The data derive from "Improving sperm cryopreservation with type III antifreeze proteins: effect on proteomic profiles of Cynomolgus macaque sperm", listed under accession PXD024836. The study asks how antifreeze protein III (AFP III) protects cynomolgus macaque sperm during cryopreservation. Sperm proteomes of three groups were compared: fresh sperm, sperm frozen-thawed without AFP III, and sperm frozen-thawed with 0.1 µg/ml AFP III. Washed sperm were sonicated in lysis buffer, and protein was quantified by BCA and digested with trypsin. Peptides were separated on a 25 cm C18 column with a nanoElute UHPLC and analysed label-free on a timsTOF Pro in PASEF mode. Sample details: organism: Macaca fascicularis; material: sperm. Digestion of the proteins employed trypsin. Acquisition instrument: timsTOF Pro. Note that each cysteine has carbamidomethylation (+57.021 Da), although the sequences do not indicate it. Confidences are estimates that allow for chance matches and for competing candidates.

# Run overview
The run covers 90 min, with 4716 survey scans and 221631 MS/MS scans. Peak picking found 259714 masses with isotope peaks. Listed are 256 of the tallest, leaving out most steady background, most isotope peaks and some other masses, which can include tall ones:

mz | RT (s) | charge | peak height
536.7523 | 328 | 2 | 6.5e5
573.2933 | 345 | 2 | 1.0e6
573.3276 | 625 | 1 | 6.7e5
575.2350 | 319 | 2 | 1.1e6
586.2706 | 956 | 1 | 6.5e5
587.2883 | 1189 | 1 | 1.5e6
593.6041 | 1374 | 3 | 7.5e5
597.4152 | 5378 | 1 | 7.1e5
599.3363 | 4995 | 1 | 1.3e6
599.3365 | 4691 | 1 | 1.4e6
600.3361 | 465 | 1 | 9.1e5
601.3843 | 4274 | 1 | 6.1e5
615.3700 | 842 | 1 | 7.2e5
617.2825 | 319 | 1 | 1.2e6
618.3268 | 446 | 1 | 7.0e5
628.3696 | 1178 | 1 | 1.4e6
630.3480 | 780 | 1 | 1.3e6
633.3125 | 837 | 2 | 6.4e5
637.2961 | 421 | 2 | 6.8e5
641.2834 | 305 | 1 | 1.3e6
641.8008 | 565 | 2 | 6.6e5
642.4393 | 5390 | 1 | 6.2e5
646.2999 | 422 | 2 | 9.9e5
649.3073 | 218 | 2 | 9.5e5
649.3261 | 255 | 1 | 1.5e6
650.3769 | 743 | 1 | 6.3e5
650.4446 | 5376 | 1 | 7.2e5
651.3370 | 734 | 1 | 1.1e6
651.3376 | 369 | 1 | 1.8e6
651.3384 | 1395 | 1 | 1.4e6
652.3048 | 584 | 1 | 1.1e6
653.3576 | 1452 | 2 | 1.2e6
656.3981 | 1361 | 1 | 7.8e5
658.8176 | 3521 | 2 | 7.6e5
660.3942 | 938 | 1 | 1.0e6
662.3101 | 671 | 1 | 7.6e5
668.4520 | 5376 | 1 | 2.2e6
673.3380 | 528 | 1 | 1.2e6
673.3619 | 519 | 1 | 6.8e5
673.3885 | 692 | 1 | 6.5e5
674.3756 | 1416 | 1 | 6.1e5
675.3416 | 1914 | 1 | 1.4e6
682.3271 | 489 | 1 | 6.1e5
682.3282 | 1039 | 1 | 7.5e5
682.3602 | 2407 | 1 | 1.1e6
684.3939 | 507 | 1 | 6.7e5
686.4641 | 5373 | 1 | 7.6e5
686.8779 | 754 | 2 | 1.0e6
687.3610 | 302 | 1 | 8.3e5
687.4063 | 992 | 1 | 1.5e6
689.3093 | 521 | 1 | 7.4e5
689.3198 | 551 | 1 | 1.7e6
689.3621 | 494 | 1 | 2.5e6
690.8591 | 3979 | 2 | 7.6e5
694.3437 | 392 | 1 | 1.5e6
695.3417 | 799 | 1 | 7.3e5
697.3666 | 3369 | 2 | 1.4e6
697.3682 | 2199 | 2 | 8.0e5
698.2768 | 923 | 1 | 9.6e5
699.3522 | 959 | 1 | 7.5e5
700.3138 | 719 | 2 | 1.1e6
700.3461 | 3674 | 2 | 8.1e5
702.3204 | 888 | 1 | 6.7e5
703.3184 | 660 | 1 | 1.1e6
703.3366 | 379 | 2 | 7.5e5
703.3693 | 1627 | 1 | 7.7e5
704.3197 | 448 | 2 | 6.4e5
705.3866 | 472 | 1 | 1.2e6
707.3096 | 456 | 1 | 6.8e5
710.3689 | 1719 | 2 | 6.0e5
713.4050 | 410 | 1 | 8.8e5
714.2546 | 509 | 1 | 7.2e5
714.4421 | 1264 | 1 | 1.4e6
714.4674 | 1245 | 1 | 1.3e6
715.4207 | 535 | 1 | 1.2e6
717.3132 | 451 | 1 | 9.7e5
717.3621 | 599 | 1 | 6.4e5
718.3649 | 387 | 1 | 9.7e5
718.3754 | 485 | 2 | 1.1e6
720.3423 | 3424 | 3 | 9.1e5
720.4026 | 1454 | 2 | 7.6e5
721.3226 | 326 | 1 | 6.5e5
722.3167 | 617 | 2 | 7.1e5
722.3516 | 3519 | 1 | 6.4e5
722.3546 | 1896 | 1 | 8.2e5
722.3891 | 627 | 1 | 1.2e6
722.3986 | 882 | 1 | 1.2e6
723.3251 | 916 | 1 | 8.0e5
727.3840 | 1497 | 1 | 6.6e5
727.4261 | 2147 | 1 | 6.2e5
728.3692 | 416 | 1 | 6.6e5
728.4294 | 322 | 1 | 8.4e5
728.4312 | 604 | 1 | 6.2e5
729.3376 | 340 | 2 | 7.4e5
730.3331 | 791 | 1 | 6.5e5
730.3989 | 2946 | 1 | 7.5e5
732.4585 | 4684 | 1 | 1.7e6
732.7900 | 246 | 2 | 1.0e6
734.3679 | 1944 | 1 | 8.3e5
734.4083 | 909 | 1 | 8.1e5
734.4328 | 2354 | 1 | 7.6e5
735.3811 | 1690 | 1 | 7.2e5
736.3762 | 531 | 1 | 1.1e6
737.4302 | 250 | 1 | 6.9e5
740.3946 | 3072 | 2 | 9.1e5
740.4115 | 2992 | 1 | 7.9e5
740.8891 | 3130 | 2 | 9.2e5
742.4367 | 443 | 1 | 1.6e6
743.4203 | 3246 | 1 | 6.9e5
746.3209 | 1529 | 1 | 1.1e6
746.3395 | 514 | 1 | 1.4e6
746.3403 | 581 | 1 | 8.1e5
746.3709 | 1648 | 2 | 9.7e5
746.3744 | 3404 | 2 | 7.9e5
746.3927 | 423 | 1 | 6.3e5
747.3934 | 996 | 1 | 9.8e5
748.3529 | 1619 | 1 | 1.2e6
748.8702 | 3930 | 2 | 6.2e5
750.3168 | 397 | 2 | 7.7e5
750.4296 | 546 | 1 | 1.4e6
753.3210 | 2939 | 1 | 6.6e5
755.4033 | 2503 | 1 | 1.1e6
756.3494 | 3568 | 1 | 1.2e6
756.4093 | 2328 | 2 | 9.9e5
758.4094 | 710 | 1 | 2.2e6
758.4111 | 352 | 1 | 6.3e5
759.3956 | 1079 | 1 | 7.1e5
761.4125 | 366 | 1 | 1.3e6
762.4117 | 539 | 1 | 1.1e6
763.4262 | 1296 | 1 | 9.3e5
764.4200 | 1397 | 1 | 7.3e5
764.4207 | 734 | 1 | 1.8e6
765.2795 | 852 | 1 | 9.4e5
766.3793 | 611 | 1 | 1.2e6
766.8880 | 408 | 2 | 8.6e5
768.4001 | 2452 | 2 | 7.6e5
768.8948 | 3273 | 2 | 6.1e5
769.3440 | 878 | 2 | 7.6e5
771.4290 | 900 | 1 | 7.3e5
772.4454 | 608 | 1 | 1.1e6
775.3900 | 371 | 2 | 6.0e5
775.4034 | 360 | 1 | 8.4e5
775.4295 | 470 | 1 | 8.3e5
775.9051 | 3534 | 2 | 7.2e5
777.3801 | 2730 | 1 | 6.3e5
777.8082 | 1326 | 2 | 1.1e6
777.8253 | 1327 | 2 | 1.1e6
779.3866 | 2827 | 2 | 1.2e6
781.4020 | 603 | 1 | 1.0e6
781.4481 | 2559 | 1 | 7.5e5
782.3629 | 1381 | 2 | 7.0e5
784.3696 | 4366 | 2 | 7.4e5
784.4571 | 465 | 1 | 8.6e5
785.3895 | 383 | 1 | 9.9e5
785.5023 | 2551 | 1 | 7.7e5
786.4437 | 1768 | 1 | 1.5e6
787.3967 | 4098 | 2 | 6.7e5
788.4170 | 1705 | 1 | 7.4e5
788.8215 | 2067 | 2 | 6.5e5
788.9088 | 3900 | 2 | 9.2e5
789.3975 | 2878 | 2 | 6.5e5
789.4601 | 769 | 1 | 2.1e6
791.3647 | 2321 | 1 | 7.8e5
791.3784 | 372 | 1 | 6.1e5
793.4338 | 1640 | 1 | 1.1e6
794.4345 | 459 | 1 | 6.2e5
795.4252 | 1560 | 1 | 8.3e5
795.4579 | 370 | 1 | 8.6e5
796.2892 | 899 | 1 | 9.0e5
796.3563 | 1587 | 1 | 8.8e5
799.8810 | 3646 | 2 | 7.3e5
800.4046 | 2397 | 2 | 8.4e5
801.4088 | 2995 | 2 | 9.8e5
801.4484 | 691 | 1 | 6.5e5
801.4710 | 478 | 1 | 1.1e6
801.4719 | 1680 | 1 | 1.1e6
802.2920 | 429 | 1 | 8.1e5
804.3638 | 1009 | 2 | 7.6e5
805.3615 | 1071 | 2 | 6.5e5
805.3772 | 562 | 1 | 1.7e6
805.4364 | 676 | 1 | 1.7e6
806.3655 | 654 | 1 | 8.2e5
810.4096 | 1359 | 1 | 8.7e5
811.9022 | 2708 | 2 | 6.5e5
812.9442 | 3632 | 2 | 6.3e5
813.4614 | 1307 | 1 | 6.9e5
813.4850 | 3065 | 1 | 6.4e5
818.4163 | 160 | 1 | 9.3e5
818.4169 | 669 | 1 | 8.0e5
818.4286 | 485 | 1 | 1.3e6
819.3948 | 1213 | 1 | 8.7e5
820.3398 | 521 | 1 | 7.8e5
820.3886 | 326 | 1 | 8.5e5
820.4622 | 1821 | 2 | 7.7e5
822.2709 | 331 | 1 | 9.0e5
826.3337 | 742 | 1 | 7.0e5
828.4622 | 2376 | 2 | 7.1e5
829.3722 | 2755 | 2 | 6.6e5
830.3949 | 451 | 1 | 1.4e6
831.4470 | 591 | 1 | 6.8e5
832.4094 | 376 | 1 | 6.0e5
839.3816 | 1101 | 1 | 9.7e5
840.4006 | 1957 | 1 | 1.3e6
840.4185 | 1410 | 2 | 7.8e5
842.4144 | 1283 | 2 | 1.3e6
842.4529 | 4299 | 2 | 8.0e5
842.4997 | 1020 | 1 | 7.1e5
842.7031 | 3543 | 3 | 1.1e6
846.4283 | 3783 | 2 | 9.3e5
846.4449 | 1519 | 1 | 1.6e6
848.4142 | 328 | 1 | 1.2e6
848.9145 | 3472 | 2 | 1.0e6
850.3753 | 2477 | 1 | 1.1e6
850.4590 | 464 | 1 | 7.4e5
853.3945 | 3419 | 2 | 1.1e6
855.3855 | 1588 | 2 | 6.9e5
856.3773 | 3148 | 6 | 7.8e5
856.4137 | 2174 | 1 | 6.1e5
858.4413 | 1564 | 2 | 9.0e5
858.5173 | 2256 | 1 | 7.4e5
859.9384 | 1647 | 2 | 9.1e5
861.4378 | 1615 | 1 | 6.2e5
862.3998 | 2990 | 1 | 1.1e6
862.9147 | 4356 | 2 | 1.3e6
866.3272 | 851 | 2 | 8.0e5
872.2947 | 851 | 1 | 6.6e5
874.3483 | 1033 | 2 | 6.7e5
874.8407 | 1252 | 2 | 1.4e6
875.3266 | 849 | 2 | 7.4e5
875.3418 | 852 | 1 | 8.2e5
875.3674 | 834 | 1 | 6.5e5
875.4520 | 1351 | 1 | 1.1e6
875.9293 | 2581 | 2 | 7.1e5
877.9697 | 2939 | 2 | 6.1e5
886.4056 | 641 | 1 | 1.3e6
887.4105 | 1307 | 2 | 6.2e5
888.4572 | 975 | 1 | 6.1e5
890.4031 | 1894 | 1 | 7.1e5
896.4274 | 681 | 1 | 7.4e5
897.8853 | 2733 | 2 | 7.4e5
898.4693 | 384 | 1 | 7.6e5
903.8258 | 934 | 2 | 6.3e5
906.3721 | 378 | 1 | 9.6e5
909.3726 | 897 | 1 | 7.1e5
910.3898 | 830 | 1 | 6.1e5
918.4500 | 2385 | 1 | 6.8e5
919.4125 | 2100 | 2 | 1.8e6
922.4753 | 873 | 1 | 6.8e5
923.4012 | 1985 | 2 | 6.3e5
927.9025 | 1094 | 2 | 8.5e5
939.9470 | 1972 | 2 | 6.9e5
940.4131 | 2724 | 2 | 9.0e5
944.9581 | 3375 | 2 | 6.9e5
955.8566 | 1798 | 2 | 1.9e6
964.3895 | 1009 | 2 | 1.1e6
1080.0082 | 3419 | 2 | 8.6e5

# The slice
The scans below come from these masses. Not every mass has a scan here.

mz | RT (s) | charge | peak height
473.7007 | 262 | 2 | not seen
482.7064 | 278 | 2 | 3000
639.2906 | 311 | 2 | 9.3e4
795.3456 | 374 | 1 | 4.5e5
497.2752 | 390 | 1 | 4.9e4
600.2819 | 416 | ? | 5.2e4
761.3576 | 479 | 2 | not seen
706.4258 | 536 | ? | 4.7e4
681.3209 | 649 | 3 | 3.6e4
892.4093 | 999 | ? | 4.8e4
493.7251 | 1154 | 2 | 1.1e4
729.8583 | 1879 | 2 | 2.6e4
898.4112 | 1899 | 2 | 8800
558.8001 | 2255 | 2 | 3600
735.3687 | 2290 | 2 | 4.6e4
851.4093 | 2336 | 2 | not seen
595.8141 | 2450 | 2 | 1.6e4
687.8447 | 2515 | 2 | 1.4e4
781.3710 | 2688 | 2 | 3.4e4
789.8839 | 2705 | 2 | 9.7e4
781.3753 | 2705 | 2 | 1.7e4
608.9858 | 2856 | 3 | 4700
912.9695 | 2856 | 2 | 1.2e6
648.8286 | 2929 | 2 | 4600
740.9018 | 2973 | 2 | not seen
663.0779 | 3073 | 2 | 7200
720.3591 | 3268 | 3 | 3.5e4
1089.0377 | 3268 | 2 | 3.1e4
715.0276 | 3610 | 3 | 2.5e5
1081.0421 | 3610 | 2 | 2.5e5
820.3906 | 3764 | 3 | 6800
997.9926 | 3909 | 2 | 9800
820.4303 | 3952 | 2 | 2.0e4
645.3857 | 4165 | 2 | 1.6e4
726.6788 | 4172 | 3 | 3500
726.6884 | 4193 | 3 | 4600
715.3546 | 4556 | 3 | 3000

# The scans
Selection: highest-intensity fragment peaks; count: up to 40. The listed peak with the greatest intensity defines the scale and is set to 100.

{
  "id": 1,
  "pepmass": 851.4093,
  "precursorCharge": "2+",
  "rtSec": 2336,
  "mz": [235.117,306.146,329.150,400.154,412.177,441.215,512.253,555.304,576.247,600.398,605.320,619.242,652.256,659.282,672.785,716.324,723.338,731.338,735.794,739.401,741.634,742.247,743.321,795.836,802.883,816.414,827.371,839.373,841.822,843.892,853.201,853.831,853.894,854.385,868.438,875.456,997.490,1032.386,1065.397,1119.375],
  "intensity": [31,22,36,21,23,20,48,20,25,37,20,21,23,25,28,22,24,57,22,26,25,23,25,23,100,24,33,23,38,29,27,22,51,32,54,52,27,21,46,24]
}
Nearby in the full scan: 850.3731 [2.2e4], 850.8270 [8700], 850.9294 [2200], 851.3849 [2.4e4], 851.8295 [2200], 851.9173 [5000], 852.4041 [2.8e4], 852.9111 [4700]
Assignments: 802.88 = y15++, 875.46 = y8, 600.40 = y6, 235.12 = b2
ID: PHAYATADCDLGAVLK
Confidence in the match: tentative
Other possibilities: none close

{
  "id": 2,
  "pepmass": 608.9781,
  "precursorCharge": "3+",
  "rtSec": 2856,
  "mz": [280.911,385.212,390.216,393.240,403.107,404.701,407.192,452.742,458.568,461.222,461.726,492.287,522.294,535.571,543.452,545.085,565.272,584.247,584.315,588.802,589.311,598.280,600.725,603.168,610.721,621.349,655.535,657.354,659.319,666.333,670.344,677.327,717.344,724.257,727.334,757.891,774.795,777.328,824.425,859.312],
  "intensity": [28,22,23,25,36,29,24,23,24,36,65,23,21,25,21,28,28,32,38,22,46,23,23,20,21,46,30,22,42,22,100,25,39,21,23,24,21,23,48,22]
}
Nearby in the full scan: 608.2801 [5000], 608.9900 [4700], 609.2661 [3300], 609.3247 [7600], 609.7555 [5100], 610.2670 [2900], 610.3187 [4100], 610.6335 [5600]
Assignments: 670.34 = b6, 621.35 = y5, 461.22 = b8++, 393.24 = y3, 452.74 = y7++, 385.21 = b3
ID: RLDGIDHNPWVEFVK
Confidence in the match: fairly confident
Other possibilities: none close

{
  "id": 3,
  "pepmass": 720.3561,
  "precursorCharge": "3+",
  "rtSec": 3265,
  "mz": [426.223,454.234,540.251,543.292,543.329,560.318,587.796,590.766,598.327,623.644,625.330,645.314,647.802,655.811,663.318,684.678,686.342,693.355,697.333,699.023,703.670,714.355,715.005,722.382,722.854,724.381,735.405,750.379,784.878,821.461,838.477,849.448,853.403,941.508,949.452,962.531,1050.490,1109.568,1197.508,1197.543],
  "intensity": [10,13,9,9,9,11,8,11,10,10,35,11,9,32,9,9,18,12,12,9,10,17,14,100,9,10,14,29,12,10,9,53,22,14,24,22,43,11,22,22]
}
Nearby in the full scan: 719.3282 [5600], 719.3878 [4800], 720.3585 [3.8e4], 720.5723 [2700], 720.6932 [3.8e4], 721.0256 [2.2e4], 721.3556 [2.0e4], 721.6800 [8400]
Assignments: 722.38 = a7, 849.45 = b8, 1050.49 = y10, 655.81 = y12++, 750.38 = b7, 949.45 = y9, 962.53 = b9, 1197.54 = y11, 714.36 = prec-H2O+++, 693.36 = b6, 590.77 = y11-NH3++, 1109.57 = b10, 663.32 = b12++, 699.02 = prec-CH4SO+++
ID: NLHNITGVLM[Oxidation]TDS[Dehydrated]DFVSAVK
Confidence in the match: doubtful
Other possibilities: NLHNITGVLM[Oxidation]TDSDFVS[Dehydrated]AVK - doubtful; NLHNITGVLM[Oxidation]TDSD[Dehydrated]FVSAVK - doubtful; NLHNITGVLM[Oxidation]TD[Dehydrated]SDFVSAVK - doubtful

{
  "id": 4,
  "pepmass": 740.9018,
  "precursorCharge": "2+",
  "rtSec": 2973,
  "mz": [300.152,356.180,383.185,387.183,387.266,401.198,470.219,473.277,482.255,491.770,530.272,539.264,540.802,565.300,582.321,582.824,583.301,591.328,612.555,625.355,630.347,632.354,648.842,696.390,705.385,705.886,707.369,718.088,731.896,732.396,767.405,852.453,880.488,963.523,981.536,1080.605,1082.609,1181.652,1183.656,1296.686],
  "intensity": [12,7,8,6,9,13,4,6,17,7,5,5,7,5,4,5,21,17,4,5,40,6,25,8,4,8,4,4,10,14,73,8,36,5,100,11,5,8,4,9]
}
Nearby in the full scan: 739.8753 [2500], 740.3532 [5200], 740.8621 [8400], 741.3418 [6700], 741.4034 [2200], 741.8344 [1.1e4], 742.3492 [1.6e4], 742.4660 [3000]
Assignments: 981.54 = y8, 767.41 = y6, 630.35 = y5, 880.49 = y7, 648.84 = y11++, 583.30 = b6-H2O, 591.33 = y10++, 482.26 = b5-H2O, 732.40 = prec-NH3++, 401.20 = b4, 300.15 = b3, 1080.61 = y9, 731.90 = prec-H2O++, 387.27 = y3, 1296.69 = y11, 383.19 = b4-H2O, 696.39 = b7-H2O, 1181.65 = y10, 540.80 = y9++, 963.52 = y8-H2O, 539.26 = b10-NH3++, 582.82 = y10-NH3++, 582.32 = y10-H2O++, 705.39 = y12++
ID: ALDTVTIHNEVLR
Confidence in the match: confident
Other possibilities: none close

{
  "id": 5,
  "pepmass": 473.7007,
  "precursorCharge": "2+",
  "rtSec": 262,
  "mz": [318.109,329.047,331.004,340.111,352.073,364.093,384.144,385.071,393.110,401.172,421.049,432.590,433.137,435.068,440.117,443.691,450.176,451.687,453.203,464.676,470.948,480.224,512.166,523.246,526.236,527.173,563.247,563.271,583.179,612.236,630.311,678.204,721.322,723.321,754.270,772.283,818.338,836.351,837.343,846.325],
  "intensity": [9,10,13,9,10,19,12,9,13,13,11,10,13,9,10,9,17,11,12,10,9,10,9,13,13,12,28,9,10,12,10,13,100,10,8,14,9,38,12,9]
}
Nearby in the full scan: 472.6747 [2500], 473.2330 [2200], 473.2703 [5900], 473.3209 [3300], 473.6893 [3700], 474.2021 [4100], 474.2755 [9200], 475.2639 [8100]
Assignments: 721.32 = y6, 450.18 = y3, 772.28 = b7, 433.14 = y3-NH3, 384.14 = b4, 563.27 = y4, 818.34 = y7, 754.27 = b7-H2O
ID: QD[Dehydrated]GTLCDR
Confidence in the match: leaning
Other possibilities: none close

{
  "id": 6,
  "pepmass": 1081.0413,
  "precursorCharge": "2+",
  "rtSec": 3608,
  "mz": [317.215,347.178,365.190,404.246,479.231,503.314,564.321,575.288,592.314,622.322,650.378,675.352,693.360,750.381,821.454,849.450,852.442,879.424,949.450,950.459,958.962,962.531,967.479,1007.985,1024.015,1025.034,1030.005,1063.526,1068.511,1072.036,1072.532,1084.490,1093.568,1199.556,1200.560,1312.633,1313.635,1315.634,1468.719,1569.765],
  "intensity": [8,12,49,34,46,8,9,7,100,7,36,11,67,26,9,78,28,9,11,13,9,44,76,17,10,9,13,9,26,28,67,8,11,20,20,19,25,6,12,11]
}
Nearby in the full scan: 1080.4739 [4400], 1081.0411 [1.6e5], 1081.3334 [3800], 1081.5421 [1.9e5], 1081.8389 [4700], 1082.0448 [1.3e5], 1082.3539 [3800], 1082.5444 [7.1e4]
Assignments: 592.31 = b5, 849.45 = b8, 1072.53 = prec-NH3++, 693.36 = b6, 365.19 = b3, 479.23 = b4, 962.53 = b9, 650.38 = y6, 404.25 = y4, 852.44 = y8, 1072.04 = prec-H2O++, 750.38 = b7, 1068.51 = y10, 1313.64 = y12 isotope, 1200.56 = y11 isotope, 1199.56 = y11, 1312.63 = y12, 1007.99 = b19++, 950.46 = y9-H2O isotope, 347.18 = b3-H2O, 1468.72 = y14, 1093.57 = b10, 1569.77 = y15, 949.45 = y9-H2O, 675.35 = b6-H2O, 1024.02 = y19++, 564.32 = a5, 821.45 = a8, 879.42 = b16++, 958.96 = y18-NH3++, 317.22 = y3, 503.31 = y5, 575.29 = b5-NH3
ID: NLHNITGVLMTDSDFVSAVK
Confidence in the match: confident
Other possibilities: none close

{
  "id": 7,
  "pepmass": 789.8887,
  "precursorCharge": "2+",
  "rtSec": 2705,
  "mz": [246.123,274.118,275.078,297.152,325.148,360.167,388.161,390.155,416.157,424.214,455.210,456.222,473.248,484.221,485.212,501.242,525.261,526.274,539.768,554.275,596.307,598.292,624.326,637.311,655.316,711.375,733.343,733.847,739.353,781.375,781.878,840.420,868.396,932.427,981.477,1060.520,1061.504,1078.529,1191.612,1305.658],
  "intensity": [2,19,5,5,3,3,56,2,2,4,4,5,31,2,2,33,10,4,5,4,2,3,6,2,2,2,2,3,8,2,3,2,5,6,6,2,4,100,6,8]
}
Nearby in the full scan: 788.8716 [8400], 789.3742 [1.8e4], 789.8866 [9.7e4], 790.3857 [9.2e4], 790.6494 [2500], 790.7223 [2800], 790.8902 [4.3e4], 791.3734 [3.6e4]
Assignments: 1078.53 = y9, 388.16 = b3, 501.24 = b4, 473.25 = a4, 274.12 = b2, 525.26 = y4, 1305.66 = y11, 739.35 = y6, 1191.61 = y10, 981.48 = y8, 624.33 = y5, 539.77 = y9++, 868.40 = y7, 275.08 = internal-CN, 455.21 = internal-PLED, 1061.50 = y9-NH3, 554.28 = internal-PLEDV, 424.21 = y3, 360.17 = a3, 598.29 = b5, 781.88 = prec-NH3++ isotope, 733.85 = y12++ isotope, 733.34 = y12++, 246.12 = a2, 1060.52 = y9-H2O, 484.22 = b4-NH3, 781.38 = prec-NH3++, 485.21 = internal-CNIP, 840.42 = b7, 596.31 = y10++, 711.38 = b6
ID: LCNIPLEDVTNYK
Confidence in the match: confident
Other possibilities: none close

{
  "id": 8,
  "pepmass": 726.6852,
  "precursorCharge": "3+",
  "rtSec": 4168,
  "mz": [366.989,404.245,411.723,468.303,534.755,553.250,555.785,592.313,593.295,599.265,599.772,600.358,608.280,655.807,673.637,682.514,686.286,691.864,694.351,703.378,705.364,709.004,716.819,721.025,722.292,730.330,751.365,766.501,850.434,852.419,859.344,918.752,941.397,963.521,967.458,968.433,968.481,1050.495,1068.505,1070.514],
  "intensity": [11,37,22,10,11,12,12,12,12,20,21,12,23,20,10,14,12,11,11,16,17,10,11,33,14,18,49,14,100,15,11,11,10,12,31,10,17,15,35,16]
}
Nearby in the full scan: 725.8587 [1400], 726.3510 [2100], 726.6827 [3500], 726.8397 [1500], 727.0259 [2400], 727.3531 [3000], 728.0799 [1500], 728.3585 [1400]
Assignments: 850.43 = b8, 751.37 = b7, 404.25 = y4, 1068.51 = y10, 721.03 = prec-NH3+++, 967.46 = y9, 608.28 = y11++, 599.77 = y11-NH3++, 655.81 = y12-H2O++, 599.27 = y11-H2O++, 705.36 = y13-H2O++, 1050.50 = y10-H2O, 593.30 = b5, 555.79 = b10++, 963.52 = b9, 534.76 = y10++, 694.35 = b6
ID: N[Deamidated]LHNITGVLM[Oxidation]TDSDFVSAVK
Confidence in the match: tentative
Other possibilities: NLHN[Deamidated]ITGVLM[Oxidation]TDSDFVSAVK - doubtful

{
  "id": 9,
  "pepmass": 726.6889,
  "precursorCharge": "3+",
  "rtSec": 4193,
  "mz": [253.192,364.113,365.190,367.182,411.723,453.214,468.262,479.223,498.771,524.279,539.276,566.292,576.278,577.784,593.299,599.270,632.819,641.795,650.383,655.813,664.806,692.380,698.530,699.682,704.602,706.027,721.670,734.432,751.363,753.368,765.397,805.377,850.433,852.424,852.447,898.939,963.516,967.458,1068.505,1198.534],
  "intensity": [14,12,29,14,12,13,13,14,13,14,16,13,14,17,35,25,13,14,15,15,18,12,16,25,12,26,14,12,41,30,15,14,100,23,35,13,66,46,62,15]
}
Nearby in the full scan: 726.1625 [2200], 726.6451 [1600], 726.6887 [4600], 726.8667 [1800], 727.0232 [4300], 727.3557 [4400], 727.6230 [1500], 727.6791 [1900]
Compared with scan 6, this peptide measures about 16.98 Da heavier. Shared peaks include that scan's b3, y6, y8 and y10.
Assignments: 850.43 = b8, 963.52 = b9, 1068.51 = y10, 967.46 = y9, 751.36 = b7, 852.45 = y8, 593.30 = b5, 365.19 = b3, 599.27 = y11-H2O++, 664.81 = y12++, 765.40 = y7, 1198.53 = y11-NH3, 650.38 = y6, 655.81 = y12-H2O++, 367.18 = b7-H2O++, 576.28 = b5-NH3, 632.82 = y12-CH4SO++, 898.94 = y17-NH3++, 364.11 = internal-M[Oxidation]TD
ID: NLHN[Deamidated]ITGVLM[Oxidation]TDSDFVSAVK
Confidence in the match: leaning
Other possibilities: N[Deamidated]LHNITGVLM[Oxidation]TDSDFVSAVK - doubtful

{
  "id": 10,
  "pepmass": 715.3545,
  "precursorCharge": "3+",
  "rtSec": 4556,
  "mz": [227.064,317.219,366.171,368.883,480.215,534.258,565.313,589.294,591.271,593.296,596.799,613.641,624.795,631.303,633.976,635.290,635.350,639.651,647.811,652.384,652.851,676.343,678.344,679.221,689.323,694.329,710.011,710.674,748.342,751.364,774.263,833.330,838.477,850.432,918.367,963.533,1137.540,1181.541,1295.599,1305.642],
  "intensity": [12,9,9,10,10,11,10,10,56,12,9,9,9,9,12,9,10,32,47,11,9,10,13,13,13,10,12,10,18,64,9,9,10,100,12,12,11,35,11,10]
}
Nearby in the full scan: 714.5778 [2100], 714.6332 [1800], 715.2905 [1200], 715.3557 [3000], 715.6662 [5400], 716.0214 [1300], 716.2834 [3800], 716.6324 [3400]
Assignments: no assignments
ID: unidentified

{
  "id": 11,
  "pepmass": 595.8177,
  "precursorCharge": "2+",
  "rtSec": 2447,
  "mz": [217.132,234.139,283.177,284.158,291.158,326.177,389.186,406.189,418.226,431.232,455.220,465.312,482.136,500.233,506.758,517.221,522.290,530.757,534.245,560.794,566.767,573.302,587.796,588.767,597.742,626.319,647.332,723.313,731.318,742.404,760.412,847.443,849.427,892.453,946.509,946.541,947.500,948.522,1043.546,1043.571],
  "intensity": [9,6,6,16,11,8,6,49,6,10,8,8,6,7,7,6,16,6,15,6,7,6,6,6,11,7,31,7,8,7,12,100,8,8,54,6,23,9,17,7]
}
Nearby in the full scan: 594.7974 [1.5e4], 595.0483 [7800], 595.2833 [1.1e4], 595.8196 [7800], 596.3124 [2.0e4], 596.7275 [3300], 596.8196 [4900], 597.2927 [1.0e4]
Assignments: 847.44 = y8, 946.51 = y9, 406.19 = y4, 647.33 = y6, 284.16 = internal-PVS, 522.29 = y10++, 534.25 = y5, 760.41 = y7, 217.13 = a2, 742.40 = y7-H2O, 1043.57 = y10, 517.22 = y5-NH3, 234.14 = y2
ID: FPVSILQN[Deamidated]GSK
Confidence in the match: confident
Other possibilities: none close

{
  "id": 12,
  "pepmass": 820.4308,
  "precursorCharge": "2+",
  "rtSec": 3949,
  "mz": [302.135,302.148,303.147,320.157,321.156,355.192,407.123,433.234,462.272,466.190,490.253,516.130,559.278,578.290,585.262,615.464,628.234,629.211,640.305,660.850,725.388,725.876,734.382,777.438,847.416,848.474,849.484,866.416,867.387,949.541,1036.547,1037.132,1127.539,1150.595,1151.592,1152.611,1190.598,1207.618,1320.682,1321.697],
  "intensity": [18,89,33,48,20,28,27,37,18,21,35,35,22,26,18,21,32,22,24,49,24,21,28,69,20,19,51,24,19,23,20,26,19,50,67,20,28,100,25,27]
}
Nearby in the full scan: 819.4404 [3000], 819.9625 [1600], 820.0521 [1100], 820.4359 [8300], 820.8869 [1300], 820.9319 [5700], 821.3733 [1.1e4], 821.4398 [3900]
Assignments: 1207.62 = y11, 302.15 = b3-H2O, 777.44 = y6, 1151.59 = y10 isotope, 1150.60 = y10, 660.85 = y12++, 320.16 = b3, 433.23 = b4, 490.25 = b5, 734.38 = y13++, 1190.60 = y11-NH3, 1321.70 = y12 isotope, 1320.68 = y12, 725.39 = y13-H2O++, 725.88 = y13-NH3++, 1036.55 = y9, 848.47 = y7
ID: ATFIGNSTAIQELFK
Confidence in the match: confident
Other possibilities: none close

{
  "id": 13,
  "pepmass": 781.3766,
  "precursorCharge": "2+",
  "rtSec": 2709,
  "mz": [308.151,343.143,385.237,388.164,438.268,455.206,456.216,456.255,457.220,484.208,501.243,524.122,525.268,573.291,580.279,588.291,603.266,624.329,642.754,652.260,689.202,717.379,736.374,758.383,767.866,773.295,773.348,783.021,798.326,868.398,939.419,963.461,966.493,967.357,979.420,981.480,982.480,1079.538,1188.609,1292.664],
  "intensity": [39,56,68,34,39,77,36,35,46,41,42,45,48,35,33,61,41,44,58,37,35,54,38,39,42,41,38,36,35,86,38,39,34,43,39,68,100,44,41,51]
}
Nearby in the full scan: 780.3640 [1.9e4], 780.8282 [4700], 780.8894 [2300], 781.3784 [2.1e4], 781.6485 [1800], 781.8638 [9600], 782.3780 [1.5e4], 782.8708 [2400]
Assignments: no assignments
ID: none found

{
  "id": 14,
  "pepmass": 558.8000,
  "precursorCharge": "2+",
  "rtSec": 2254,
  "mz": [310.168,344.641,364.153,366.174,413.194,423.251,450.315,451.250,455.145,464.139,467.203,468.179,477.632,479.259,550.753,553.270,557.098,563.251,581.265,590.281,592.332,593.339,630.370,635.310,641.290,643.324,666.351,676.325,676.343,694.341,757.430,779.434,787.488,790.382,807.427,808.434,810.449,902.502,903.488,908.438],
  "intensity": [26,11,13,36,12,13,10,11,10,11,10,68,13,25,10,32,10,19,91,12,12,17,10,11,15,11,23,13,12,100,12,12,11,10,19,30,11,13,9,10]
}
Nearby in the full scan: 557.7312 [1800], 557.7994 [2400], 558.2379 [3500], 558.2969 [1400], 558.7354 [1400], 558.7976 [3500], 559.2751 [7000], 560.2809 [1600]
Assignments: 694.34 = b6, 581.27 = b5, 468.18 = b4, 553.27 = a5, 479.26 = internal-DHLL, 563.25 = b5-H2O, 807.43 = b7, 676.34 = b6-H2O
ID: SQDHLLIYK
Confidence in the match: leaning
Other possibilities: none close

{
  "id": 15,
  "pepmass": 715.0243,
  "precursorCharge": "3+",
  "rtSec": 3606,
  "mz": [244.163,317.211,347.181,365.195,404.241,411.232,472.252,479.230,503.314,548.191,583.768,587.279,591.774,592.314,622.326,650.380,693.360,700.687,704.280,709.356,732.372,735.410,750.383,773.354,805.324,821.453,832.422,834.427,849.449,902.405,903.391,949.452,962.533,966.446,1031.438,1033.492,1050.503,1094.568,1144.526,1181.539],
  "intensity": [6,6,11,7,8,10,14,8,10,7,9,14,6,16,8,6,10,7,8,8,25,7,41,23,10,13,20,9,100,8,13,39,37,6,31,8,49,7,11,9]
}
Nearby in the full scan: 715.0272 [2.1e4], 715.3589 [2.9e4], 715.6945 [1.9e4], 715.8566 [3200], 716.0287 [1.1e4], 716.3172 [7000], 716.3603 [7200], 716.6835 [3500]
Assignments: 849.45 = b8, 1050.50 = y10, 750.38 = b7, 949.45 = y9, 962.53 = b9, 732.37 = b7-H2O, 832.42 = b8-NH3, 592.31 = b5, 821.45 = a8, 347.18 = b6++, 693.36 = b6, 503.31 = y5, 1181.54 = y11, 834.43 = y8, 479.23 = b4, 709.36 = prec-NH3+++, 650.38 = y6
ID: NLHNITGVLMTDS[Dehydrated]DFVSAVK
Confidence in the match: tentative
Other possibilities: NLHNITGVLMTDSD[Dehydrated]FVSAVK - tentative; NLHNITGVLMTD[Dehydrated]SDFVSAVK - doubtful

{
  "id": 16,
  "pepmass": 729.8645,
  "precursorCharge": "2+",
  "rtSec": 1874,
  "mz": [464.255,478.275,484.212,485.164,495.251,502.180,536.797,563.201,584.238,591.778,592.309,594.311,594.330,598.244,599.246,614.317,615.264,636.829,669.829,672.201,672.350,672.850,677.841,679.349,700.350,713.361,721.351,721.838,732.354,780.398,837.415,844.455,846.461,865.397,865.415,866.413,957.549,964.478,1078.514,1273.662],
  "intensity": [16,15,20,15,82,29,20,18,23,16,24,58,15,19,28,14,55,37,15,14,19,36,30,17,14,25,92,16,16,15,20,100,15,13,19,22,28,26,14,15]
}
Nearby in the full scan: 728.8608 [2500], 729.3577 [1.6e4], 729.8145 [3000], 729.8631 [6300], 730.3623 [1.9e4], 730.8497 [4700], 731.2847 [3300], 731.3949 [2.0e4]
Assignments: 844.46 = y7, 721.35 = prec-NH3++, 495.25 = y4, 615.26 = b6, 636.83 = y11++, 502.18 = b5, 957.55 = y8, 964.48 = b9, 713.36 = y6-H2O, 837.42 = a8, 672.35 = y12++, 598.24 = b6-NH3, 865.42 = b8, 464.26 = internal-IHVN, 478.28 = internal-NLIH, 594.33 = y5, 485.16 = b5-NH3, 1078.51 = b10
ID: DASNNLIHVNFSK
Confidence in the match: confident
Other possibilities: none close

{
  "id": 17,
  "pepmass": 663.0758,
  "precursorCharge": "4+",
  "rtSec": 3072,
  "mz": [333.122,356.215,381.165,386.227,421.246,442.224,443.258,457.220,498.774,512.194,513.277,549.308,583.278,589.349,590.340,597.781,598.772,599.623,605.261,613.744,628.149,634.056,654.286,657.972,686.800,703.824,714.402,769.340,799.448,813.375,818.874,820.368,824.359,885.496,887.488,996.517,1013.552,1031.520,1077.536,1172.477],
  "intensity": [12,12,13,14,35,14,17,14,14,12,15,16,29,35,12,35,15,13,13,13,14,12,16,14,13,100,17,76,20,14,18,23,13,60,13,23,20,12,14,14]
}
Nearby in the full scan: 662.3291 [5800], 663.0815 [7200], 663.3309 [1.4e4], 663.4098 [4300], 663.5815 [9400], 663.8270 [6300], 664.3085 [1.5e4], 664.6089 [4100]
Assignments: 703.82 = b12++, 769.34 = b13++, 885.50 = y8, 597.78 = b10++, 589.35 = y5, 996.52 = y9-NH3, 1013.55 = y9, 818.87 = b14++, 549.31 = b5, 386.23 = y7++, 824.36 = b7, 356.22 = internal-ELI
ID: VHAIQCDVRDPDMVQNT[Dehydrated]VSELIK
Confidence in the match: doubtful
Other possibilities: none close

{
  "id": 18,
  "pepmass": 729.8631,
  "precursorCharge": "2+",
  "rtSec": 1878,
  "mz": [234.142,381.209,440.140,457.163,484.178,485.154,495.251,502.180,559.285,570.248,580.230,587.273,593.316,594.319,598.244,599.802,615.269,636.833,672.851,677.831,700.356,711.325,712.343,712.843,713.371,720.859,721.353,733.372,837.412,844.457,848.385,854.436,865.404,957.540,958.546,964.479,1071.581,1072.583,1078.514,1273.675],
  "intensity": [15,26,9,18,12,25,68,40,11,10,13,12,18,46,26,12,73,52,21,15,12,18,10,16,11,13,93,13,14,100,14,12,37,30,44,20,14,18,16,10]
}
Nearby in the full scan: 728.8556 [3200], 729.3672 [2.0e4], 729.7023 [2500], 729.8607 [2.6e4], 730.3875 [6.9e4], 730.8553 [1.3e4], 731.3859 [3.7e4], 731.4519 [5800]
Same precursor as scan 16 and at about the same time. Shared peaks include that scan's b8, b9, b10, y4, y5, y7, y8 and y11++.
Assignments: 844.46 = y7, 721.35 = prec-NH3++, 615.27 = b6, 495.25 = y4, 636.83 = y11++, 594.32 = y5, 502.18 = b5, 865.40 = b8, 957.54 = y8, 598.24 = b6-NH3, 381.21 = y3, 485.15 = b5-NH3, 964.48 = b9, 711.33 = b7-NH3, 1072.58 = y9 isotope, 593.32 = y10++, 1078.51 = b10, 234.14 = y2, 848.39 = b8-NH3, 1071.58 = y9, 837.41 = a8, 720.86 = prec-H2O++, 484.18 = b5-H2O, 587.27 = a6, 713.37 = y6-H2O
ID: DASNNLIHVNFSK
Confidence in the match: confident
Other possibilities: none close

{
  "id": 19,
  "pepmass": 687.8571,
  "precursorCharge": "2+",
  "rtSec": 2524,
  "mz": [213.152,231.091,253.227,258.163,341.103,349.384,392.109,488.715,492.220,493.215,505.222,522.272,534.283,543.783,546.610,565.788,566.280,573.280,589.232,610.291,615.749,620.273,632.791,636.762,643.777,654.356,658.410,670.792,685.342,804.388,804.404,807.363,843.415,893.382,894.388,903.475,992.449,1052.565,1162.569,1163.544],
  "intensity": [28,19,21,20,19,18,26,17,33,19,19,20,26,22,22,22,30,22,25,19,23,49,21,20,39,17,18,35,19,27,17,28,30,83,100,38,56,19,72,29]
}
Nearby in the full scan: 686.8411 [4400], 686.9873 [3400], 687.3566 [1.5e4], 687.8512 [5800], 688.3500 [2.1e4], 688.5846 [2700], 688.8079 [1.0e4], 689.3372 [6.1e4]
Assignments: 893.38 = y8, 992.45 = y9, 620.27 = y6, 492.22 = y4
ID: LVGLVSWGAGCQK
Confidence in the match: fairly confident
Other possibilities: none close

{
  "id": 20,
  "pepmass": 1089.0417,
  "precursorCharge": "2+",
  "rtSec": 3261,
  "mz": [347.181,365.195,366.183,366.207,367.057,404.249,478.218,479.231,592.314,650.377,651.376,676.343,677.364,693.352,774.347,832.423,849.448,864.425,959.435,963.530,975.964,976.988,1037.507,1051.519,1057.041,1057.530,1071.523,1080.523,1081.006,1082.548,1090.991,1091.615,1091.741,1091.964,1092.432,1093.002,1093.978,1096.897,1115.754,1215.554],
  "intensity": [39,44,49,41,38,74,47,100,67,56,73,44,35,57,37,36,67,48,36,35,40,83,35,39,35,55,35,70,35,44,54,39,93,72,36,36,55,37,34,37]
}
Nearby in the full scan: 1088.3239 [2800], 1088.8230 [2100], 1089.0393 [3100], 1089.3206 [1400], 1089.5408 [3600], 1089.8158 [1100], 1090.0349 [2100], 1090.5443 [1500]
Relative to scan 6, this peptide measures about 16.00 Da heavier. Shared peaks include scan 6's b3, b4, b5, b6, b8, y4 and y6. Shifted by that mass: that scan's y11 to 1215.55.
Assignments: 479.23 = b4, 404.25 = y4, 1080.52 = prec-NH3++, 849.45 = b8, 592.31 = b5, 693.35 = b6, 650.38 = y6, 676.34 = b6-NH3, 365.20 = b3, 347.18 = b3-H2O, 1215.55 = y11, 832.42 = b8-NH3, 1057.04 = prec-CH4SO++
ID: NLHNITGVLM[Oxidation]TDSDFVSAVK
Confidence in the match: fairly confident
Other possibilities: none close

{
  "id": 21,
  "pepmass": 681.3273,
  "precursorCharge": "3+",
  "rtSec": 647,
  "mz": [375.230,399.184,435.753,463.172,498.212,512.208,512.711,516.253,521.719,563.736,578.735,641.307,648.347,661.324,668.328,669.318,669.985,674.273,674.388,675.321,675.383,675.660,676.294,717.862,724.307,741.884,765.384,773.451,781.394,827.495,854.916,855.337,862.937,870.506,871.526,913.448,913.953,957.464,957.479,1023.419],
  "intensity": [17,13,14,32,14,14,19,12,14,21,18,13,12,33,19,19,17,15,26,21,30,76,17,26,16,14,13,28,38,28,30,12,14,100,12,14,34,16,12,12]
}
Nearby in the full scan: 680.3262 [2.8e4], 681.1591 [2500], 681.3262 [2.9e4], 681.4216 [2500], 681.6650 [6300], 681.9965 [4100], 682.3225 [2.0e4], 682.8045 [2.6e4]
Assignments: 870.51 = y7, 781.39 = y13++, 463.17 = b4-H2O, 773.45 = y6, 674.39 = y5, 675.32 = prec-H2O+++, 512.71 = b9-NH3++, 375.23 = y3, 913.45 = y15++, 435.75 = y7++, 512.21 = b9-H2O++, 862.94 = y14++, 1023.42 = b9-H2O
ID: ESTYQGHHTMPVQK[Carbamyl]SLR
Confidence in the match: tentative
Other possibilities: none close

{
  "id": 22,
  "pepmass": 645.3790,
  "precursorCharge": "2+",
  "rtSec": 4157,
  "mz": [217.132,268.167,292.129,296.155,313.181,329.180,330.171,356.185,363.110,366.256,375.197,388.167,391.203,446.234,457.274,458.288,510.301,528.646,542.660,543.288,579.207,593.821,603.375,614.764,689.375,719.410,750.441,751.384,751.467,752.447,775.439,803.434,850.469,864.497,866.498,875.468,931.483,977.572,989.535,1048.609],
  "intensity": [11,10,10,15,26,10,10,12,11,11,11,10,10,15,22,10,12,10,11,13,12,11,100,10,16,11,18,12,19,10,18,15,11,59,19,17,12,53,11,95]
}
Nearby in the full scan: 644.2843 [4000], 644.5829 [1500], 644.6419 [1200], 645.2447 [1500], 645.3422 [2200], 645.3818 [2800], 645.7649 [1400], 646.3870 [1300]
Assignments: 603.38 = y5, 1048.61 = y9, 864.50 = y7, 977.57 = y8, 313.18 = b3, 457.27 = internal-PFLV, 750.44 = y6, 296.16 = b3-NH3, 446.23 = internal-AINF, 931.48 = b8, 375.20 = internal-INF
ID: LQAINFPFLVK
Confidence in the match: confident
Other possibilities: none close

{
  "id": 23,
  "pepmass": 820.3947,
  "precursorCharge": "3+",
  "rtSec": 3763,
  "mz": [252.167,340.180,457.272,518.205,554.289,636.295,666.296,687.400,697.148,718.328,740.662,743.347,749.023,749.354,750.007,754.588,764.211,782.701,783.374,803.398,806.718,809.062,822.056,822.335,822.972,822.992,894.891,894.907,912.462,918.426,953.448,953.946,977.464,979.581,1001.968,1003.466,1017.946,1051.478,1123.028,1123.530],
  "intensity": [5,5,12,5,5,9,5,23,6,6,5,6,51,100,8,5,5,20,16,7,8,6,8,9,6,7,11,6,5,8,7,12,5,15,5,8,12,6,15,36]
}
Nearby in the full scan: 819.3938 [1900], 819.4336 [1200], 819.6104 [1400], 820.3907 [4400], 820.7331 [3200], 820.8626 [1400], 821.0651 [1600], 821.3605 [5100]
Assignments: 749.35 = y19+++ isotope, 749.02 = y19+++, 1123.53 = y19++ isotope, 1123.03 = y19++, 457.27 = y4, 953.95 = y16++ isotope, 953.45 = y16++, 554.29 = y5-H2O, 1001.97 = b17++
ID: LTPLEACAHSFFDELRDPNVK
Confidence in the match: tentative
Other possibilities: none close

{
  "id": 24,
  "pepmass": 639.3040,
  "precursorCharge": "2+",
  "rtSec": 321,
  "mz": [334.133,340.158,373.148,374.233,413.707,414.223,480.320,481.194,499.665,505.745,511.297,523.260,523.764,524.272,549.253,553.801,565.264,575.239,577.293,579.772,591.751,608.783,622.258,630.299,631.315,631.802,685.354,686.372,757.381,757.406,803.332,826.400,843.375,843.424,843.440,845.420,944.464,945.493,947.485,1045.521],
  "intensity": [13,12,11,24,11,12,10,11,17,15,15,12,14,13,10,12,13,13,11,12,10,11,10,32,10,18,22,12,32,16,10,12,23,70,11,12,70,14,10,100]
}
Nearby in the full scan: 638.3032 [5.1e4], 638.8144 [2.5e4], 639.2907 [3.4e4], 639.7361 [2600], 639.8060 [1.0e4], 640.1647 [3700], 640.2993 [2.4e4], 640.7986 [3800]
Assignments: 1045.52 = y10, 944.46 = y9, 630.30 = prec-H2O++, 374.23 = y3, 685.35 = y6, 511.30 = y4, 523.76 = y10++ isotope, 334.13 = b3, 575.24 = b6-H2O, 826.40 = y8-NH3, 579.77 = y11-H2O++, 523.26 = y10++, 843.44 = y8, 413.71 = y8-NH3++
ID: TMTTSASSHLNK
Confidence in the match: confident
Other possibilities: none close

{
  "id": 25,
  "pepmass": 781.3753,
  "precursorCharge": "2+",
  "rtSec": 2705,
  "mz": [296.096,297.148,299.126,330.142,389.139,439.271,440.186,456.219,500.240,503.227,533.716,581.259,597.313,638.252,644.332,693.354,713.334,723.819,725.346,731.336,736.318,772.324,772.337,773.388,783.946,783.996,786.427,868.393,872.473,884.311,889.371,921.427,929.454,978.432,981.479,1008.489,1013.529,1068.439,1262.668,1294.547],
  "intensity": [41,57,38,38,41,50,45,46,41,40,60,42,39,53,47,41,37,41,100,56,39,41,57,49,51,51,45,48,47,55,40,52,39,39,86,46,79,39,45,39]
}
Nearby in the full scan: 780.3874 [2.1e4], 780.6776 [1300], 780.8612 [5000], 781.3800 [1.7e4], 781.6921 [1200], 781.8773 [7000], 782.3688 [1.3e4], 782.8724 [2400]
Assignments: no assignments
ID: not identified

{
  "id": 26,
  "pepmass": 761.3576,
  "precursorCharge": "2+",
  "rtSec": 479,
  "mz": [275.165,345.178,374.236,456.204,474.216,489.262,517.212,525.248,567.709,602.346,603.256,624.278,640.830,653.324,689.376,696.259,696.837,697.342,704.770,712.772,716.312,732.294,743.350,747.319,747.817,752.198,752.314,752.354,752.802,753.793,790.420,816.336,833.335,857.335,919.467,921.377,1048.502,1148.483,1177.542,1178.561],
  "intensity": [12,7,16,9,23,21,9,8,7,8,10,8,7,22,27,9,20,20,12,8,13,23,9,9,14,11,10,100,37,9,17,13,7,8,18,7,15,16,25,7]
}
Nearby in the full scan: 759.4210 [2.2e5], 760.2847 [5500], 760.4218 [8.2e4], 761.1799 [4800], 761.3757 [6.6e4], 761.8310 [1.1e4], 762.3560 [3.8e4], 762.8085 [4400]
Assignments: 752.35 = prec-H2O++, 689.38 = y7, 1177.54 = y11, 474.22 = b4, 732.29 = b6, 653.32 = y12++, 489.26 = y5, 697.34 = y13++ isotope, 696.84 = y13++, 919.47 = y9, 790.42 = y8, 374.24 = y4, 1148.48 = b10, 1048.50 = y10, 275.17 = y3, 603.26 = b5, 456.20 = b4-H2O, 624.28 = b11++, 602.35 = y6, 345.18 = b3, 833.34 = b7
ID: ESKEEETSIDVAGK
Confidence in the match: confident
Other possibilities: none close

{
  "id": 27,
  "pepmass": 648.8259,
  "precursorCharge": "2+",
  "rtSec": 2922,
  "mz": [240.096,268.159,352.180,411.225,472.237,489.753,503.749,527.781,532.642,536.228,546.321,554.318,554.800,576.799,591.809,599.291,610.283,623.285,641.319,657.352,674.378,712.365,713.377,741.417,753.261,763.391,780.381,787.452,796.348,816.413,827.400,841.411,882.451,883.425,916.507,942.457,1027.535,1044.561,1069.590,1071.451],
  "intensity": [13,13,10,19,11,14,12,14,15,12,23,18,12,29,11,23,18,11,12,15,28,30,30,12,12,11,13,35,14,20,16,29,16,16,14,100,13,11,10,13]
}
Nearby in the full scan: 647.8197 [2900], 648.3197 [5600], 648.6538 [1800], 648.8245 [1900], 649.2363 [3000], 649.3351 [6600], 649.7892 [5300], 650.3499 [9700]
Assignments: 942.46 = y7, 712.37 = y5, 841.41 = y6, 576.80 = y9++, 599.29 = y4, 827.40 = b8
ID: SGPLTELEHWK
Confidence in the match: confident
Other possibilities: none close

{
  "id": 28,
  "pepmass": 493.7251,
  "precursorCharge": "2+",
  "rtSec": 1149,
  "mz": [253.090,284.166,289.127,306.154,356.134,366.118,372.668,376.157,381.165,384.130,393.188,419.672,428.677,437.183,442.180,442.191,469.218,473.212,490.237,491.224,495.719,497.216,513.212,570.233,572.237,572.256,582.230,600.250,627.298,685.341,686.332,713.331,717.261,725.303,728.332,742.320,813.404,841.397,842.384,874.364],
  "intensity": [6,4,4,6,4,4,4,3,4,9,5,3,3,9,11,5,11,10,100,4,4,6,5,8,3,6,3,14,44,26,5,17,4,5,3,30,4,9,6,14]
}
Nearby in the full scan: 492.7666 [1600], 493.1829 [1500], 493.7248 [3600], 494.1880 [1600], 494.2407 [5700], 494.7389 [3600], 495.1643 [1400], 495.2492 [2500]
Assignments: 490.24 = y4, 627.30 = y5, 742.32 = y6, 469.22 = a4, 473.21 = y4-NH3, 384.13 = internal-MDH, 437.18 = y7++, 306.15 = y2, 253.09 = internal-DH, 497.22 = b4, 393.19 = y3, 725.30 = y6-NH3, 289.13 = y2-NH3, 428.68 = y7-NH3++, 376.16 = y3-NH3
ID: IMDHPSMR
Confidence in the match: confident
Other possibilities: none close

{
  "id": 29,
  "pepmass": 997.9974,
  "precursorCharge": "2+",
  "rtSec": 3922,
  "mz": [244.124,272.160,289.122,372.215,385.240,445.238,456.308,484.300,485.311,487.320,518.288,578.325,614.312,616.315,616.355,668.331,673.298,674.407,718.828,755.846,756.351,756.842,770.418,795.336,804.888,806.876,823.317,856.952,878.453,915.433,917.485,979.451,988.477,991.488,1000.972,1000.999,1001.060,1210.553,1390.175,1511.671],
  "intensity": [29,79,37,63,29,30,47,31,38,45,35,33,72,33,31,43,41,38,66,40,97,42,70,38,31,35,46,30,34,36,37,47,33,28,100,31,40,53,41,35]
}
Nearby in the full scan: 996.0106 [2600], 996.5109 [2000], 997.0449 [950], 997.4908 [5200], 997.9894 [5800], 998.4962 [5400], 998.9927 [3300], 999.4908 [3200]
Assignments: 770.42 = b6-NH3, 979.45 = y8
ID: LLWFLNSAASDYPQQNK
Confidence in the match: tentative
Other possibilities: none close

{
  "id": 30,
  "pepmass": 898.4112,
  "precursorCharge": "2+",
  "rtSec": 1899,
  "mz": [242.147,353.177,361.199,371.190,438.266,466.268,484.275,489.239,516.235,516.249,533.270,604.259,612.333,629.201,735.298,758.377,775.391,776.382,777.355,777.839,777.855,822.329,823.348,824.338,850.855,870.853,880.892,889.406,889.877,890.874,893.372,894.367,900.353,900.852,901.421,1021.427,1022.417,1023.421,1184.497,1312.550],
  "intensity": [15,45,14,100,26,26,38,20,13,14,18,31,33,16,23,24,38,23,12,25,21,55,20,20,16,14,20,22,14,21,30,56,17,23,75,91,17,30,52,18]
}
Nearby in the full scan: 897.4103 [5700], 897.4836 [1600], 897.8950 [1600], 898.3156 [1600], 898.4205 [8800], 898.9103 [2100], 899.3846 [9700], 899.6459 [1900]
Assignments: 371.19 = b3, 1021.43 = y9, 822.33 = y7, 1184.50 = y10, 353.18 = b3-H2O, 484.28 = b4, 775.39 = b6, 612.33 = b5, 604.26 = y5, 893.37 = y8, 466.27 = b4-H2O, 758.38 = b6-NH3, 735.30 = y6, 889.41 = prec-H2O++, 777.86 = y13++ isotope, 489.24 = y4, 533.27 = internal-QLQY, 1312.55 = y11, 242.15 = internal-LQ, 777.36 = y13++
ID: ELQLQYQASMDEQGR
Confidence in the match: confident
Other possibilities: none close

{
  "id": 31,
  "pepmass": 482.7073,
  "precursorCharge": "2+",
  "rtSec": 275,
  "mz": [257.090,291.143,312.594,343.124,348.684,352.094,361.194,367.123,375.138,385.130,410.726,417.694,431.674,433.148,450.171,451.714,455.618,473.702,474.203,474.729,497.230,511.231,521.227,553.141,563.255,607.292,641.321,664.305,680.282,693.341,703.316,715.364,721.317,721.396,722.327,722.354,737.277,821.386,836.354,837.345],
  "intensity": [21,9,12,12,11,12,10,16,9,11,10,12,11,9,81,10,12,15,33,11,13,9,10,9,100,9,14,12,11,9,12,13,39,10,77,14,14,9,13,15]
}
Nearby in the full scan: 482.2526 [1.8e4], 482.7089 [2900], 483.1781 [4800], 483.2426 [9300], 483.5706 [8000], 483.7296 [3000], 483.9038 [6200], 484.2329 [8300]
Assignments: 563.26 = y4, 450.17 = y3, 721.32 = y6, 474.20 = prec-NH3++, 473.70 = prec-H2O++, 836.35 = y7, 497.23 = b5-H2O, 664.31 = y5, 703.32 = y6-H2O, 385.13 = b4-NH3, 433.15 = y3-NH3
ID: QDGTLCDR
Confidence in the match: confident
Other possibilities: none close

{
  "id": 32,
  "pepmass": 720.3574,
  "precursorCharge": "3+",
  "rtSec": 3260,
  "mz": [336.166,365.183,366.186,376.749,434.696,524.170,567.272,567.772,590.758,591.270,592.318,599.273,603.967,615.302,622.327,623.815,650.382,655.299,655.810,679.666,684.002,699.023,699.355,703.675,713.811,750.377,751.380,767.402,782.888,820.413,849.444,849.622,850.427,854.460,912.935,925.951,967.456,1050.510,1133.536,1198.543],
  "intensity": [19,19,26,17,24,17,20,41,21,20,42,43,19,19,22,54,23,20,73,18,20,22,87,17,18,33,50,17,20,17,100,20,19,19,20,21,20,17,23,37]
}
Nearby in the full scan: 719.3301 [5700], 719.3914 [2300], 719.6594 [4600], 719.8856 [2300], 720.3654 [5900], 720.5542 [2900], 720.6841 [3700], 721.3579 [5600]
Assignments: 849.44 = b8, 655.81 = y12++, 623.82 = y12-CH4SO++, 599.27 = y11++, 592.32 = b5, 750.38 = b7, 1133.54 = y11-CH4SO, 650.38 = y6, 699.02 = prec-CH4SO+++, 590.76 = y11-NH3++, 912.94 = b17-H2O++, 967.46 = y9, 567.27 = y11-CH4SO++, 365.18 = b3, 1050.51 = y10
ID: NLHNITGVLM[Oxidation]T[Dehydrated]DSDFVSAVK
Confidence in the match: doubtful
Other possibilities: none close

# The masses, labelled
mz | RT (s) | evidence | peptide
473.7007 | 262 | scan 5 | QD[Dehydrated]GTLCDR (uncertain)
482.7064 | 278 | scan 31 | QDGTLCDR
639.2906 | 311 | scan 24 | TMTTSASSHLNK
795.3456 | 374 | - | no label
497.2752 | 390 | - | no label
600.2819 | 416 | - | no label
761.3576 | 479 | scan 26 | ESKEEETSIDVAGK
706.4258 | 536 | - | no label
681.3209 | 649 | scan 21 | ESTYQGHHTMPVQK[Carbamyl]SLR (only a guess)
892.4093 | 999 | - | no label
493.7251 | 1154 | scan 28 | IMDHPSMR
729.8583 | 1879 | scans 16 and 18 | DASNNLIHVNFSK
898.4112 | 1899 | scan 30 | ELQLQYQASMDEQGR
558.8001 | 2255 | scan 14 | SQDHLLIYK (uncertain)
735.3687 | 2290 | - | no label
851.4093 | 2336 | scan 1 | PHAYATADCDLGAVLK (uncertain)
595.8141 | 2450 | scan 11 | FPVSILQN[Deamidated]GSK
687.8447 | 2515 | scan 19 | LVGLVSWGAGCQK
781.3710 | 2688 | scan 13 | no label
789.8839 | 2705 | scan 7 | LCNIPLEDVTNYK
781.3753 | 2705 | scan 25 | no label
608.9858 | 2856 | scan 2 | RLDGIDHNPWVEFVK
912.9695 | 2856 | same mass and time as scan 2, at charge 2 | RLDGIDHNPWVEFVK
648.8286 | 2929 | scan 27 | SGPLTELEHWK
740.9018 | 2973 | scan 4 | ALDTVTIHNEVLR
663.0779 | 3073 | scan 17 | VHAIQCDVRDPDMVQNT[Dehydrated]VSELIK (only a guess)
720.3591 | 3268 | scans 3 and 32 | NLHNITGVLM[Oxidation]T[Dehydrated]DSDFVSAVK (only a guess)
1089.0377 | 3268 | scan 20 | NLHNITGVLM[Oxidation]TDSDFVSAVK
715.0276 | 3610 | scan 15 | NLHNITGVLMTDS[Dehydrated]DFVSAVK (site uncertain)
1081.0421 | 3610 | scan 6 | NLHNITGVLMTDSDFVSAVK
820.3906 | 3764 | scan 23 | LTPLEACAHSFFDELRDPNVK (uncertain)
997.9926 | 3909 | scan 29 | LLWFLNSAASDYPQQNK (uncertain)
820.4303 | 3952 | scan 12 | ATFIGNSTAIQELFK
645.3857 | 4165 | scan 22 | LQAINFPFLVK
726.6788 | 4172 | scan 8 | N[Deamidated]LHNITGVLM[Oxidation]TDSDFVSAVK (site uncertain)
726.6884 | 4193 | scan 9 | NLHN[Deamidated]ITGVLM[Oxidation]TDSDFVSAVK (uncertain)
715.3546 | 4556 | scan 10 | no label